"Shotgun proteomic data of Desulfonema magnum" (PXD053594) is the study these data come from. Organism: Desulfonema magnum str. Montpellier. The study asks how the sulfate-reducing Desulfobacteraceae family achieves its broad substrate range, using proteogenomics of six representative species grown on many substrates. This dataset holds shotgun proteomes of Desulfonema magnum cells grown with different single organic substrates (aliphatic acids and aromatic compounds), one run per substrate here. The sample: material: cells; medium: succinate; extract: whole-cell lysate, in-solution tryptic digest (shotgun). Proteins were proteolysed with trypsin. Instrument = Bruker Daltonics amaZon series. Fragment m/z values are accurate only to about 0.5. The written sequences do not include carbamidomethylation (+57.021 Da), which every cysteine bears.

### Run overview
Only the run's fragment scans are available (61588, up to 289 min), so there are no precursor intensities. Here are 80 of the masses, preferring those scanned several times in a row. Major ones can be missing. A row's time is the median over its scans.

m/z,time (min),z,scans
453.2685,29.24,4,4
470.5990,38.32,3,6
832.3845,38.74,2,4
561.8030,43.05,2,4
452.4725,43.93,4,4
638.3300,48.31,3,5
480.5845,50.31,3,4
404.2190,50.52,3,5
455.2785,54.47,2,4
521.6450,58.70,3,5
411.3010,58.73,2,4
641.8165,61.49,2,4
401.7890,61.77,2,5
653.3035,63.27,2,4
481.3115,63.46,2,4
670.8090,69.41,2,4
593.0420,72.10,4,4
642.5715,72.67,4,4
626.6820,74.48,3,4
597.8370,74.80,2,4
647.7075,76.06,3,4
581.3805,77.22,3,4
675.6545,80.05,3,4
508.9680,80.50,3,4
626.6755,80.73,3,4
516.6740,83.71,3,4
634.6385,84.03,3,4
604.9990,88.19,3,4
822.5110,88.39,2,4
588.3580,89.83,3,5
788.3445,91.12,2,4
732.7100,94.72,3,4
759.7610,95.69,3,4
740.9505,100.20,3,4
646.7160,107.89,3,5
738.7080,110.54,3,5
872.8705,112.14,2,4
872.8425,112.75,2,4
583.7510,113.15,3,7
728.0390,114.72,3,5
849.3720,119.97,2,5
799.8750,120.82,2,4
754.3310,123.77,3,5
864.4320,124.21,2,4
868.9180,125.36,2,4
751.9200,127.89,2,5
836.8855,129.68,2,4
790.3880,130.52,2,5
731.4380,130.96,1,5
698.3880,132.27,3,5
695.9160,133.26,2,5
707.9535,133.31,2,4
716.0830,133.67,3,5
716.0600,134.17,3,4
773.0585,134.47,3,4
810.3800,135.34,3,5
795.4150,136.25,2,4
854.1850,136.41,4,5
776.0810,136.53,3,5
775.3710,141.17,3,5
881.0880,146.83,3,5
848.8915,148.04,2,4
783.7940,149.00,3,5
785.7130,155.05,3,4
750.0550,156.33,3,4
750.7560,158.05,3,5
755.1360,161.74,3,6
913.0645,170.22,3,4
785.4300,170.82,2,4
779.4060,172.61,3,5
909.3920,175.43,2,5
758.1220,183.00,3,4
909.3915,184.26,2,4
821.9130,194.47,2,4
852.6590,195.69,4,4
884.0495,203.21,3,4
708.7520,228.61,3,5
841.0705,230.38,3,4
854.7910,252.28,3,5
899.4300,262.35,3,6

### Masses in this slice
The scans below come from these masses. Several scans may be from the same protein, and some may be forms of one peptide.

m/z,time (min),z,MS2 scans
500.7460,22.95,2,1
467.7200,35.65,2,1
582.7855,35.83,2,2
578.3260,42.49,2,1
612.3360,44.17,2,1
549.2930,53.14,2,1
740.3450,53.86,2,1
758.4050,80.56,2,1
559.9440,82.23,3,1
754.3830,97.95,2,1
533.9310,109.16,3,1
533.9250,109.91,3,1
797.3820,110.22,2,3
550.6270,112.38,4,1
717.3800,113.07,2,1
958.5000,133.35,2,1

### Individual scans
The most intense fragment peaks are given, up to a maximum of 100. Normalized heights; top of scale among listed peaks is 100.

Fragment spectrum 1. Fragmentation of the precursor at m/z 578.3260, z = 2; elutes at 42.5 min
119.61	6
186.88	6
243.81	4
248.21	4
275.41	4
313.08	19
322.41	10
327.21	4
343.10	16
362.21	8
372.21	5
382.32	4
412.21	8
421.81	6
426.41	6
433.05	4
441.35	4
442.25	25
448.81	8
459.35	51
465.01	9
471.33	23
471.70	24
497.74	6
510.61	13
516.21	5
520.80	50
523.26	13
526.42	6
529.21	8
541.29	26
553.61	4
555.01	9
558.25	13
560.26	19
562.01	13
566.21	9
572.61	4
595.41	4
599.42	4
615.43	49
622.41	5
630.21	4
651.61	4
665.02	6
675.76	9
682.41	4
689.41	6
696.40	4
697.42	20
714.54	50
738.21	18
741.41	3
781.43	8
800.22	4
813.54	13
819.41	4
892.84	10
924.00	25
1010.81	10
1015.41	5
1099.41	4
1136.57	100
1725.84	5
Rank 1: DVQVVGVPSKK
ID confidence: 0.99
Fragment matches:
ion	m/z
y2 +KK	275.41
y3 +S	362.21
y4 +P	459.35
y5 +V	558.25
y6 +G	615.43
y7 +V	714.54
y8 +V	813.54
y9++ +Q	471.70
y10++ +V	520.80
b3 +DVQ	343.10
b4 +V	442.25
b5 +V	541.29
b7 +GV	697.42
y4-H2O	441.35
y7-H2O	696.40
b5-H2O	523.26

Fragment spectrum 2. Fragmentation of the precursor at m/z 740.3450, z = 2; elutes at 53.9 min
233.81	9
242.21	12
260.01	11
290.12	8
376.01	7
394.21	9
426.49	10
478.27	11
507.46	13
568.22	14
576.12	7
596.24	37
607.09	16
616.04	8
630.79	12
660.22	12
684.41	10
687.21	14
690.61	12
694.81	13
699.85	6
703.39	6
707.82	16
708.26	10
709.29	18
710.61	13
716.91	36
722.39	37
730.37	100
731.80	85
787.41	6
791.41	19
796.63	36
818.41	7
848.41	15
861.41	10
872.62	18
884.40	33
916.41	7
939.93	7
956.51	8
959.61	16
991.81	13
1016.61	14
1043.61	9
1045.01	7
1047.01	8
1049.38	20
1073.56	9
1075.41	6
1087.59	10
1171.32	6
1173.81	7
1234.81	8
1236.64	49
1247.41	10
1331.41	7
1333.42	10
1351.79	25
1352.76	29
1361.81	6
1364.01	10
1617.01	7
Rank 1: KDYGGSYLAMCSK
ID confidence: 0.99
Fragment matches:
ion	m/z
y3 +CSK	394.21
y5 +AM	596.24
y6 +L	709.29
y7 +Y	872.62
y8 +S	959.61
y9 +G	1016.61
y10 +G	1073.56
y11 +Y	1236.64
y12 +D	1351.79
b8	884.40
y4-H2O	507.46
prec-H2O++	731.80

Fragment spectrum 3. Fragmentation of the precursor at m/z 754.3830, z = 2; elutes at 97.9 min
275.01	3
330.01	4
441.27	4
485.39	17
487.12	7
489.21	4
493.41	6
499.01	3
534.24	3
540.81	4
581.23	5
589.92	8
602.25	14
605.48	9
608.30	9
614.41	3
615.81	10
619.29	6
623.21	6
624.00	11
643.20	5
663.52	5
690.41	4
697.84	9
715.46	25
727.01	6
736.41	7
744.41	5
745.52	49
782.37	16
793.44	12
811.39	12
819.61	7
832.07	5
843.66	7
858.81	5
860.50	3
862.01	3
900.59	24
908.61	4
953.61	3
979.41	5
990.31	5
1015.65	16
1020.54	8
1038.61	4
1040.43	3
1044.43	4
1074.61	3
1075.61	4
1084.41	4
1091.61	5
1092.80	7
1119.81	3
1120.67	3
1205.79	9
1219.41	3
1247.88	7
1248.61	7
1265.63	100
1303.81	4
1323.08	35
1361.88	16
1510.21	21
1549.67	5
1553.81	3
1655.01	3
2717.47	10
Rank 1: IEYSDGQLDALGVK
ID confidence: 0.99
Fragment matches:
ion	m/z
y6	602.25
y7 +L	715.46
y8 +Q	843.66
y9 +G	900.59
y10 +D	1015.65
y12 +YS	1265.63
y13++ +E	697.84
b4	493.41
b5 +D	608.30
b7 +GQ	793.44
b10 +LDA	1092.80
b11 +L	1205.79
b13 +GV	1361.88
y12-H2O	1247.88
y12-NH3	1248.61
b10-H2O	1074.61
b10-NH3	1075.61
prec-H2O++	745.52

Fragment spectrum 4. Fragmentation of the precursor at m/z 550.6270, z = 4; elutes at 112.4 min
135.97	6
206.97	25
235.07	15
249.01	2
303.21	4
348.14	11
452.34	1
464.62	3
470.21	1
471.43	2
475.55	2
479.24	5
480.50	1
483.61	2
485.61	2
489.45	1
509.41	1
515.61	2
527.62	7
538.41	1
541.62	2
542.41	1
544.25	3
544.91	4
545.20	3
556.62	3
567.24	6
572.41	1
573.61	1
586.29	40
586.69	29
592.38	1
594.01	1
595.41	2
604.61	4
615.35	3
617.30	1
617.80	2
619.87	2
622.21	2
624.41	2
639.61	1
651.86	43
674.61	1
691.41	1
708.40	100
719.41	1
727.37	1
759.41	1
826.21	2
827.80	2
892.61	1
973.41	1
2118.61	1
Rank 1: none found

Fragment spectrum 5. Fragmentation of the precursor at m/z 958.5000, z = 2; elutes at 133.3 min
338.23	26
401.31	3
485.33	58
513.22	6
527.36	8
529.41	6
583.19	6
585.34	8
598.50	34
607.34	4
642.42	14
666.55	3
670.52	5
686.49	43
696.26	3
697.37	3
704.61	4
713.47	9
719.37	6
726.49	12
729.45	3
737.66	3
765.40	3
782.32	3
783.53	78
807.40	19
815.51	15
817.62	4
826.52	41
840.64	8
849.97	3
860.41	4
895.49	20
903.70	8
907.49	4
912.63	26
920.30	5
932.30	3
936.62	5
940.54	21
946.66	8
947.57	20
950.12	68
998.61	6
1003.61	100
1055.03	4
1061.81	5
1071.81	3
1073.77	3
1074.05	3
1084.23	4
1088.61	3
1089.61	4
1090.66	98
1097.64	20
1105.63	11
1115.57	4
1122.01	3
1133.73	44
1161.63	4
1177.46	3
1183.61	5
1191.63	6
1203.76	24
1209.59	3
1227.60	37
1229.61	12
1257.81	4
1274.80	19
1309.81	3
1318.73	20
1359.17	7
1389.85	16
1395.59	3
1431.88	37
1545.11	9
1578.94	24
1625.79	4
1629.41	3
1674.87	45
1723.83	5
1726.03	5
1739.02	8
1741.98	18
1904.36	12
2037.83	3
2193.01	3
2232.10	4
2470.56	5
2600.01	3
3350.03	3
Rank 1: IQEGVDALSGYGQIFYR
ID confidence: 0.99
Fragment matches:
ion	m/z
y2 +YR	338.23
y3 +F	485.33
y4 +I	598.50
y5 +Q	726.49
y6 +G	783.53
y7 +Y	946.66
y8 +G	1003.61
y9 +S	1090.66
y10 +L	1203.76
y11 +A	1274.80
y12 +D	1389.85
y15 +EGV	1674.87
b5	527.36
b6 +D	642.42
b7 +A	713.47
b8 +L	826.52
b11 +SGY	1133.73
b13 +GQ	1318.73
b14 +I	1431.88
b15 +F	1578.94
b16 +Y	1741.98
y9-NH3	1073.77
y11-NH3	1257.81
y12-H2O++	686.49
b9-H2O	895.49
b11-H2O	1115.57
b16-H2O	1723.83
a11	1105.63

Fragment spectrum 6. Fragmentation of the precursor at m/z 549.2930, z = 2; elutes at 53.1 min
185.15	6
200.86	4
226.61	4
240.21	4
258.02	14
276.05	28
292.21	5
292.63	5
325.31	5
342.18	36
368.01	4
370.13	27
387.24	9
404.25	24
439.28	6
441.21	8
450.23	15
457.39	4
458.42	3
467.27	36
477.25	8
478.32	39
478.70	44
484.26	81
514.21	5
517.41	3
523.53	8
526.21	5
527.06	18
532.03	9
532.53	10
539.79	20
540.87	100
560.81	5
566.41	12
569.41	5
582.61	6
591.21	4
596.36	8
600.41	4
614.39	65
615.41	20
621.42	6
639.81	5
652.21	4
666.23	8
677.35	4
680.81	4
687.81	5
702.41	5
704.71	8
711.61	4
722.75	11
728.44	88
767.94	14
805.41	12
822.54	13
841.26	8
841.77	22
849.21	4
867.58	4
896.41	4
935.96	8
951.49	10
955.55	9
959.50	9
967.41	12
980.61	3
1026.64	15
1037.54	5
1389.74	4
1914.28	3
Rank 1: AANLNPLQEK
ID confidence: 0.99
Fragment matches:
ion	m/z
y2 +EK	276.05
y3 +Q	404.25
y4 +L	517.41
y5 +P	614.39
y6 +N	728.44
y8 +NL	955.55
y8++	478.70
y9 +A	1026.64
b4	370.13
b5 +N	484.26
b8 +PLQ	822.54
b9 +E	951.49
y3-NH3	387.24
y5-H2O	596.36
b3-NH3	240.21
b5-NH3	467.27
b7-NH3	677.35
b8-NH3	805.41
a4	342.18
y5 isotope	615.41

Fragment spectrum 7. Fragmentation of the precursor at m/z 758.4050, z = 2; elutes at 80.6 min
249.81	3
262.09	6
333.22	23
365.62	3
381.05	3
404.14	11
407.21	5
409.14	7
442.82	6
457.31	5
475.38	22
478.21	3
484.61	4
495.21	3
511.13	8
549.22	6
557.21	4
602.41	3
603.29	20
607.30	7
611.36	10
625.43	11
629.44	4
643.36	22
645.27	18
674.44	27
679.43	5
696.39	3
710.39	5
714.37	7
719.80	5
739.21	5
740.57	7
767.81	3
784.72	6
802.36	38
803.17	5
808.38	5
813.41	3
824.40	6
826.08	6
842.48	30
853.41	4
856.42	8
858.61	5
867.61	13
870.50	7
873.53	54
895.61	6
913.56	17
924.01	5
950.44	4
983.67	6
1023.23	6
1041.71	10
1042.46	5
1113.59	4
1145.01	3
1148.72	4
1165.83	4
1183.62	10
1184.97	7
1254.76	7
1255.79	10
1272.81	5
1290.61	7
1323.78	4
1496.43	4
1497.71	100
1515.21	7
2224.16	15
Rank 1: LISESIAQAQAAASR
ID confidence: 0.99
Fragment matches:
ion	m/z
y2 +SR	262.09
y3 +A	333.22
y4 +A	404.14
y5 +A	475.38
y6 +Q	603.29
y7 +A	674.44
y8 +Q	802.36
y9 +A	873.53
y13++	645.27
b6	643.36
b7 +A	714.37
b8 +Q	842.48
b9 +A	913.56
b10 +Q	1041.71
b12 +AA	1183.62
b13 +A	1254.76
y5-H2O	457.31
y9-NH3	856.42
b6-H2O	625.43
b7-H2O	696.39
b8-H2O	824.40
b9-H2O	895.61
b12-H2O	1165.83
b14-H2O	1323.78
y8 isotope	803.17

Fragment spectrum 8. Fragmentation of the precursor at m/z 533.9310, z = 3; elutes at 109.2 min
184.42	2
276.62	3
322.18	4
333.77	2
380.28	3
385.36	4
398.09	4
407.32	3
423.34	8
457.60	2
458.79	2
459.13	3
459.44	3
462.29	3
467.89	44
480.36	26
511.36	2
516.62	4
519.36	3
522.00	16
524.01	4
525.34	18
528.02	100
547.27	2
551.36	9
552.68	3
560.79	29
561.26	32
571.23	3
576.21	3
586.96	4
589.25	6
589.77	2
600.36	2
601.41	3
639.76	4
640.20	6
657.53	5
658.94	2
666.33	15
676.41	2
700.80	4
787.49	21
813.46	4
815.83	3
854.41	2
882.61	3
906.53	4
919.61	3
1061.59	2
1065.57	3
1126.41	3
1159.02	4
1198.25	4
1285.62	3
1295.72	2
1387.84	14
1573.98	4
Rank 1: ERLDCLFDAGTFR
ID confidence: 0.99
Fragment matches:
ion	m/z
y2 +FR	322.18
y3 +T	423.34
y4 +G	480.36
y5 +A	551.36
y6 +D	666.33
y6++	333.77
y7 +F	813.46
y7++	407.32
y10++ +DCL	601.41
b6	787.49
b7++ +F	467.89
b8++ +D	525.34
b9++ +A	561.26
b10++ +G	589.25
y4-H2O	462.29
b6-H2O++	385.36
prec-H2O+++	528.02

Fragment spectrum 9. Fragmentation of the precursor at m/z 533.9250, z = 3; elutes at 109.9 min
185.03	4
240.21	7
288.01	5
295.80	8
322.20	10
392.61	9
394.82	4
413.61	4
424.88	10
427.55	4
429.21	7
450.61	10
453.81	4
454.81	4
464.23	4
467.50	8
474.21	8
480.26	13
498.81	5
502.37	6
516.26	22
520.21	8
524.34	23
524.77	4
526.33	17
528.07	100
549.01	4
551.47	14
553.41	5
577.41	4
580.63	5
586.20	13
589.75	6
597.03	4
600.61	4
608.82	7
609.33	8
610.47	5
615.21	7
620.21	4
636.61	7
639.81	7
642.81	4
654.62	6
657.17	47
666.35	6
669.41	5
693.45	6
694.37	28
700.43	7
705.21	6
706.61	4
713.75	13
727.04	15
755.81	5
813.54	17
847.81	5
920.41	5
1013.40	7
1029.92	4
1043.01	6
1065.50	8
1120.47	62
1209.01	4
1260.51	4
Same precursor as scan 8. The peaks in common include that scan's y2, y4, y6 and y7.
Rank 1: ERLDCLFDAGTFR
ID confidence: 0.98
Fragment matches:
ion	m/z
y2 +FR	322.20
y4 +GT	480.26
y6 +DA	666.35
y7 +F	813.54
b9	1120.47
b11++ +GT	639.81
b12++ +F	713.75
y12-H2O++	727.04
b8-H2O++	516.26
prec-H2O+++	528.07

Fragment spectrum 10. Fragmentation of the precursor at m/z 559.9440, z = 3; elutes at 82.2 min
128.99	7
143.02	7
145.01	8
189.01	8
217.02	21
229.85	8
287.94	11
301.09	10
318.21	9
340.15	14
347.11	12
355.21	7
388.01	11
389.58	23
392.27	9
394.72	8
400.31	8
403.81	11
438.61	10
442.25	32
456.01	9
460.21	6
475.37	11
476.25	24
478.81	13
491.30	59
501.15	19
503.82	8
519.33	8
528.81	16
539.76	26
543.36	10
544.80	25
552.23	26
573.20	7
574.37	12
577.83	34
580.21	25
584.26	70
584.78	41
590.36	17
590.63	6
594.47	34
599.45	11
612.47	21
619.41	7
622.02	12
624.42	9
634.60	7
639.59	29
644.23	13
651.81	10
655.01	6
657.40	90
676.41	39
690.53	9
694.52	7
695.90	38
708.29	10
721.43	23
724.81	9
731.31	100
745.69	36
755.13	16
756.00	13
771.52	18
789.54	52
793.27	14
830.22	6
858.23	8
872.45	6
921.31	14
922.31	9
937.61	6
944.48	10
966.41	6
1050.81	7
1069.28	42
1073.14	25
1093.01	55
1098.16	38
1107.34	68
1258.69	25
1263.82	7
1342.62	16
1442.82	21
Rank 1: TDAMDKPLESVVMNK
ID confidence: 0.99
Fragment matches:
ion	m/z
y3 +MNK	392.27
y4 +V	491.30
y5 +V	590.36
y7++ +ES	403.81
y8++ +L	460.21
y12++	695.90
y13++ +A	731.31
b2 +TD	217.02
b3 +A	287.94
b8	872.45
b9++ +E	501.15
b10++ +S	544.80
b11++ +V	594.47
y1-H2O	128.99
y7-H2O++	394.72
a2	189.01
b6-H2O or b12++	644.23

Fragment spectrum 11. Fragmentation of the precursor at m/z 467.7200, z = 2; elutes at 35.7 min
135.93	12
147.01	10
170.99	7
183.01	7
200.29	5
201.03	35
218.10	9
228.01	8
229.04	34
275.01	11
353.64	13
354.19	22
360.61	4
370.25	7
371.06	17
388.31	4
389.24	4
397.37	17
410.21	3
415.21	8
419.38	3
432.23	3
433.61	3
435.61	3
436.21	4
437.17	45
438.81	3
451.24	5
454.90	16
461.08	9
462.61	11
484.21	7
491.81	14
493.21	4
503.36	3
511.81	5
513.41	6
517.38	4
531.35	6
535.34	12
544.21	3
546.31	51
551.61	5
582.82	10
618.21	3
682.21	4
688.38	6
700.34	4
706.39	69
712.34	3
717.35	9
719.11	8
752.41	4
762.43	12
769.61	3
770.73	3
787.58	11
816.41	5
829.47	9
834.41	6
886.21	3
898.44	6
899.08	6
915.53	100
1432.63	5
Rank 1: DLCNDVAK
ID confidence: 0.99
Fragment matches:
ion	m/z
y1 +K	147.01
y2 +A	218.10
y4 +DV	432.23
y5 +N	546.31
y6 +C	706.39
y6++	353.64
y7++ +L	410.21
b2 +DL	229.04
b4 +CN	503.36
b5 +D	618.21
b6 +V	717.35
y4-NH3	415.21
y6-H2O	688.38
b3-H2O	371.06
b6-NH3	700.34
a2	201.03

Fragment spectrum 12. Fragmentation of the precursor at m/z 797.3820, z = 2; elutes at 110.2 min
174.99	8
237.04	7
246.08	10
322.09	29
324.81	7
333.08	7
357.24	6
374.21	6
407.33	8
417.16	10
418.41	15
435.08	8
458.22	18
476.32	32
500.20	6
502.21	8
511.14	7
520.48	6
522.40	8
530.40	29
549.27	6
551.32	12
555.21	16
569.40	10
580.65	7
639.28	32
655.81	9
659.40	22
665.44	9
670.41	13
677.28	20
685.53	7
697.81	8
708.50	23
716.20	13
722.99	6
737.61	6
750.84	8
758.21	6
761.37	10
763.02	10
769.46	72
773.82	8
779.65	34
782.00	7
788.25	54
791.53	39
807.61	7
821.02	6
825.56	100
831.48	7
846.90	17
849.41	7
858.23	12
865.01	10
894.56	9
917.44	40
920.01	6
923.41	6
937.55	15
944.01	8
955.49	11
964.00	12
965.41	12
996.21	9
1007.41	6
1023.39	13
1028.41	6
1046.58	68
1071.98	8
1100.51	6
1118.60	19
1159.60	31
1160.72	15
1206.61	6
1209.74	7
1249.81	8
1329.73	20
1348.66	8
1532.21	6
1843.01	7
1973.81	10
Rank 1: TYGLLEDYYTEAR
ID confidence: 0.99
Fragment matches:
ion	m/z
y2 +AR	246.08
y4 +TE	476.32
y5 +Y	639.28
y7 +DY	917.44
y8 +E	1046.58
y9 +L	1159.60
y11 +GL	1329.73
y11++	665.44
b3 +TYG	322.09
b6 +LLE	677.28
b8 +DY	955.49
b9 +Y	1118.60
b11 +TE	1348.66
y3-H2O	357.24
y4-H2O	458.22
y8-H2O	1028.41
b4-H2O	417.16
b5-H2O	530.40
b6-H2O	659.40
b8-H2O	937.55
b9-H2O	1100.51
a4	407.33
a5	520.48
prec-H2O++	788.25
y9 isotope	1160.72

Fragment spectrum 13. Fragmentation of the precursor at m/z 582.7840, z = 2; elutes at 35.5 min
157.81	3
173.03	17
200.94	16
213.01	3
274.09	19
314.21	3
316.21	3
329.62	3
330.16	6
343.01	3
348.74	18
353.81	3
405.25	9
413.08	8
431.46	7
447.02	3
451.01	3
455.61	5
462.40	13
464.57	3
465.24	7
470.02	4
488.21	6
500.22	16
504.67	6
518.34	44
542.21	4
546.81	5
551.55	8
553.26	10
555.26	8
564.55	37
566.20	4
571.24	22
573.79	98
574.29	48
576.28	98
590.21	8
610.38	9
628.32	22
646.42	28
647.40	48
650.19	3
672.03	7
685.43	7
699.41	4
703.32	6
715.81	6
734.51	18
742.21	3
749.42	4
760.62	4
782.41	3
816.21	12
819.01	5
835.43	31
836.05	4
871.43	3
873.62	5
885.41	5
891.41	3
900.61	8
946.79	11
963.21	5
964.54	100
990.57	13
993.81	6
Rank 1: TVETSAGGGMVR
ID confidence: 0.99
Fragment matches:
ion	m/z
y2 +VR	274.09
y3 +M	405.25
y4 +G	462.40
y6 +GG	576.28
y7 +A	647.40
y8 +S	734.51
y9 +T	835.43
y10 +E	964.54
b3 +TVE	330.16
b5 +TS	518.34
b7 +AG	646.42
b8 +G	703.32
b10 +GM	891.41
b11 +V	990.57
b5-H2O	500.22
b7-H2O	628.32
b8-H2O	685.43
prec-H2O++	573.79

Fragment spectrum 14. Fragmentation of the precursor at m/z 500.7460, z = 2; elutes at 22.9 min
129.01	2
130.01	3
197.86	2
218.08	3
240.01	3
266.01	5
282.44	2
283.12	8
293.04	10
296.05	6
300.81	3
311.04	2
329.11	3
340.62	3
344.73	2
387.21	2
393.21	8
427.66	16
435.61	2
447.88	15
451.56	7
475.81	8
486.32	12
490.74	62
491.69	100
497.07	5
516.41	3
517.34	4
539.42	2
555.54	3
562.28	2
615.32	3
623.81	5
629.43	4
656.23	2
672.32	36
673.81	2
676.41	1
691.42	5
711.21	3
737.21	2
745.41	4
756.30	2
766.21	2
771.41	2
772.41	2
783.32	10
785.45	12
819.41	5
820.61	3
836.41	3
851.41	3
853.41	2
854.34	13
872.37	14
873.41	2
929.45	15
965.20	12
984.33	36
Rank 1: AGSLGEMHAK
ID confidence: 0.99
Fragment matches:
ion	m/z
y2 +AK	218.08
y4 +MH	486.32
y5 +E	615.32
y6 +G	672.32
y7 +L	785.45
y7++	393.21
y8 +S	872.37
y9 +G	929.45
b4	329.11
b8	783.32
b9 +A	854.34
y1-NH3	130.01
b9-H2O	836.41
b9++ or y8-H2O++	427.66
prec-H2O++	491.69
y8 isotope	873.41

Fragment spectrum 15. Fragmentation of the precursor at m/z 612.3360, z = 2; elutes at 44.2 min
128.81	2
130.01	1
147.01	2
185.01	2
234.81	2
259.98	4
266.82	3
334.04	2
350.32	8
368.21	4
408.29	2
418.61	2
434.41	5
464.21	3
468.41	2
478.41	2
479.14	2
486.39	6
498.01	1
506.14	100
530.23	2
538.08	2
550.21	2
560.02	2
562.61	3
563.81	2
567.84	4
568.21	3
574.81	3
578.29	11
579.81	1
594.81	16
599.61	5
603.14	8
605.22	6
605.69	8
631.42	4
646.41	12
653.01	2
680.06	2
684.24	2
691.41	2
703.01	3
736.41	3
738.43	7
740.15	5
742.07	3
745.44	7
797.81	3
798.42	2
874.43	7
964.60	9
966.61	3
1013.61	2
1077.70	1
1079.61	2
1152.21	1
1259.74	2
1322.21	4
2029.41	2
Rank 1: VIHEVCPELK
ID confidence: 0.99
Fragment matches:
ion	m/z
y4	486.39
y5 +C	646.41
y6 +V	745.44
y7 +E	874.43
y8++ +H	506.14
b3 +VIH	350.32
b5 +EV	578.29
b6 +C	738.43
b8 +PE	964.60
b9 +L	1077.70
prec-H2O++	603.14

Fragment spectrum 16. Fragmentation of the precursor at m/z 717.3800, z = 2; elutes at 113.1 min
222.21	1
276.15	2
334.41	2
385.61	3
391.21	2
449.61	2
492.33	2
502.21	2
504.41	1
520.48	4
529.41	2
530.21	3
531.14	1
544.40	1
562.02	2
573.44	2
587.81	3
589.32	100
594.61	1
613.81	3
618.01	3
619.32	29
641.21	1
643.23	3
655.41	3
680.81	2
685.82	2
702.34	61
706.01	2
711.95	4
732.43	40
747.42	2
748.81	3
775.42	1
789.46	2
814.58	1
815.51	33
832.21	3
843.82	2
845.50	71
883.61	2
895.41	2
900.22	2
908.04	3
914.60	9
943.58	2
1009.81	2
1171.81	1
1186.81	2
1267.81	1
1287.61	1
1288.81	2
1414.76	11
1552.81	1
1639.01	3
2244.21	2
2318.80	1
Rank 1: GYIDAVILPSETR
ID confidence: 0.99
Fragment matches:
ion	m/z
y2 +TR	276.15
y5 +PSE	589.32
y6 +L	702.34
y7 +I	815.51
y8 +V	914.60
b6	619.32
b7 +I	732.43
b8 +L	845.50
b5-H2O	502.21

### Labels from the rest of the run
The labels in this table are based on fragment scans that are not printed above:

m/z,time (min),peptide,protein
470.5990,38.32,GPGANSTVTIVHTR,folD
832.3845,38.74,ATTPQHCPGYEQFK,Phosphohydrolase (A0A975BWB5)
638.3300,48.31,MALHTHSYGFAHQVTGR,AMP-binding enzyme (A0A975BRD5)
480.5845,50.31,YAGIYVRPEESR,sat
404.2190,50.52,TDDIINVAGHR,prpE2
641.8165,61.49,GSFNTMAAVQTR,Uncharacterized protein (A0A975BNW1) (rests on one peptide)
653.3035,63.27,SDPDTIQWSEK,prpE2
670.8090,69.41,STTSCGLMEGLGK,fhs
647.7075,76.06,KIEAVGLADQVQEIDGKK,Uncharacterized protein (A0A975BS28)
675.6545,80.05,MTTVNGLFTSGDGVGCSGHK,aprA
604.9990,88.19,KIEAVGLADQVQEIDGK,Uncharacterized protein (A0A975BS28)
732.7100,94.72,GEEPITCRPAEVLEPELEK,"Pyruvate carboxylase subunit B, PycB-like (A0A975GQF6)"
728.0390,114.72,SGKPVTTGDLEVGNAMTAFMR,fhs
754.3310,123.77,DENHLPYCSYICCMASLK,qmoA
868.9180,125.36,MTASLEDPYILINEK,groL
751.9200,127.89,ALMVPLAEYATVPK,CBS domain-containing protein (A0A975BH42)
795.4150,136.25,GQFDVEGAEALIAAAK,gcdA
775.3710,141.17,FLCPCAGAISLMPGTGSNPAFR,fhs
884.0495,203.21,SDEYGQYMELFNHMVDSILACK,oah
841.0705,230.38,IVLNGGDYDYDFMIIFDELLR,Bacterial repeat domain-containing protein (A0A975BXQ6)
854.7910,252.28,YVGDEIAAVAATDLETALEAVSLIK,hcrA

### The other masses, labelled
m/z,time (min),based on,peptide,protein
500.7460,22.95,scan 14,AGSLGEMHAK,pccB
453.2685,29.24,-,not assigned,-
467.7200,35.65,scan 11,DLCNDVAK,AMP binding domains-containing protein (A0A975GNE0)
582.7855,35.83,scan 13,TVETSAGGGMVR,Nucleoid-associated protein dnm_020120 (A0A975GLU4)
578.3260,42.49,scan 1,DVQVVGVPSKK,AMP binding domains-containing protein (A0A975GNE0)
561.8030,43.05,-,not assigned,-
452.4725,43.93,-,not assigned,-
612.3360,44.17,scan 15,VIHEVCPELK,AMP binding domains-containing protein (A0A975GNE0)
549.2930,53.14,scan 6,AANLNPLQEK,4Fe-4S dicluster domain-containing protein (A0A975GP77)
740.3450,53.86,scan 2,KDYGGSYLAMCSK,pccB
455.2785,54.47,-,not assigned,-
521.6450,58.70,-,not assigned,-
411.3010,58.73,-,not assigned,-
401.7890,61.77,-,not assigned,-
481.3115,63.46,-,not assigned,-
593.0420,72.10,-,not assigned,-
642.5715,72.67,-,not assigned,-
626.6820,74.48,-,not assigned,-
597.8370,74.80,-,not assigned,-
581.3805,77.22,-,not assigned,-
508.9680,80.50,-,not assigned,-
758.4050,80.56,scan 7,LISESIAQAQAAASR,4Fe-4S dicluster domain-containing protein (A0A975GP77)
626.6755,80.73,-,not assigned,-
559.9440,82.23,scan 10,TDAMDKPLESVVMNK,Peptidyl-prolyl cis-trans isomerase (A0A975GS71)
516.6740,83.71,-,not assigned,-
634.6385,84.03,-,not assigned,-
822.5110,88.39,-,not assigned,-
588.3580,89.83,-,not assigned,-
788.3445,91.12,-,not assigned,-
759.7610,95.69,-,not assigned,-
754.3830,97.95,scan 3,IEYSDGQLDALGVK,Bacterial repeat domain-containing protein (A0A975GTL6)
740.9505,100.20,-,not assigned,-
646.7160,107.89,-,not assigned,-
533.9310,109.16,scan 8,ERLDCLFDAGTFR,pccB
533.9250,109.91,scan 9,ERLDCLFDAGTFR,pccB
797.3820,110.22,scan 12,TYGLLEDYYTEAR,4Fe-4S dicluster domain-containing protein (A0A975GP77)
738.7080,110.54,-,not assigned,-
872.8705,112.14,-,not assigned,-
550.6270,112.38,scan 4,not assigned,-
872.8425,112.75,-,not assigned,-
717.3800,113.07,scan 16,GYIDAVILPSETR,pccB
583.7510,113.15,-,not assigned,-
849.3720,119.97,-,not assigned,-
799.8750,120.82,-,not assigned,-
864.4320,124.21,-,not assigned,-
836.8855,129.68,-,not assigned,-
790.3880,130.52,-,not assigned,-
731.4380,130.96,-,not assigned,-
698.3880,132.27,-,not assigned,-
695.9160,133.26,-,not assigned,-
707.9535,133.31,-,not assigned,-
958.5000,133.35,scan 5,IQEGVDALSGYGQIFYR,pccB
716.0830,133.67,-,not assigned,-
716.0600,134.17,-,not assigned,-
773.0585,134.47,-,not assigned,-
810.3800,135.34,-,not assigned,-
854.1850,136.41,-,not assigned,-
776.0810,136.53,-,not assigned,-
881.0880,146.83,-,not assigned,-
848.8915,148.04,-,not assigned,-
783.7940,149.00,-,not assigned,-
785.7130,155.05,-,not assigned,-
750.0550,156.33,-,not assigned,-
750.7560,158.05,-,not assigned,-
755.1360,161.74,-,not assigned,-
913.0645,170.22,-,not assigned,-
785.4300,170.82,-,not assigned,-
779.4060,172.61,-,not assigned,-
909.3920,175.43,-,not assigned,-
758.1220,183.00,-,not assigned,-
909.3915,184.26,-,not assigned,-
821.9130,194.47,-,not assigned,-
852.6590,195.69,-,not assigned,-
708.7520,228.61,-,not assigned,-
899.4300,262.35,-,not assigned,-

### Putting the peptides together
- Scans 1, 11 and 15: 3 peptides of AMP binding domains-containing protein (dnm_037090, A0A975GNE0). These scans cover residues 47-54, 130-139 and 473-483 of its 560 residues.
- Scans 2, 5, 8, 9, 14 and 16: 5 peptides of Propionyl-CoA carboxylase beta chain (pccB, A0A975BR10). These scans cover residues 41-53, 101-110, 137-153, 404-416 and 479-491 of its 518 residues.
- Scans 6, 7 and 12: 3 peptides of 4Fe-4S dicluster domain-containing protein (dnm_036620, A0A975GP77). These scans cover residues 525-534, 737-749 and 849-863 of its 953 residues.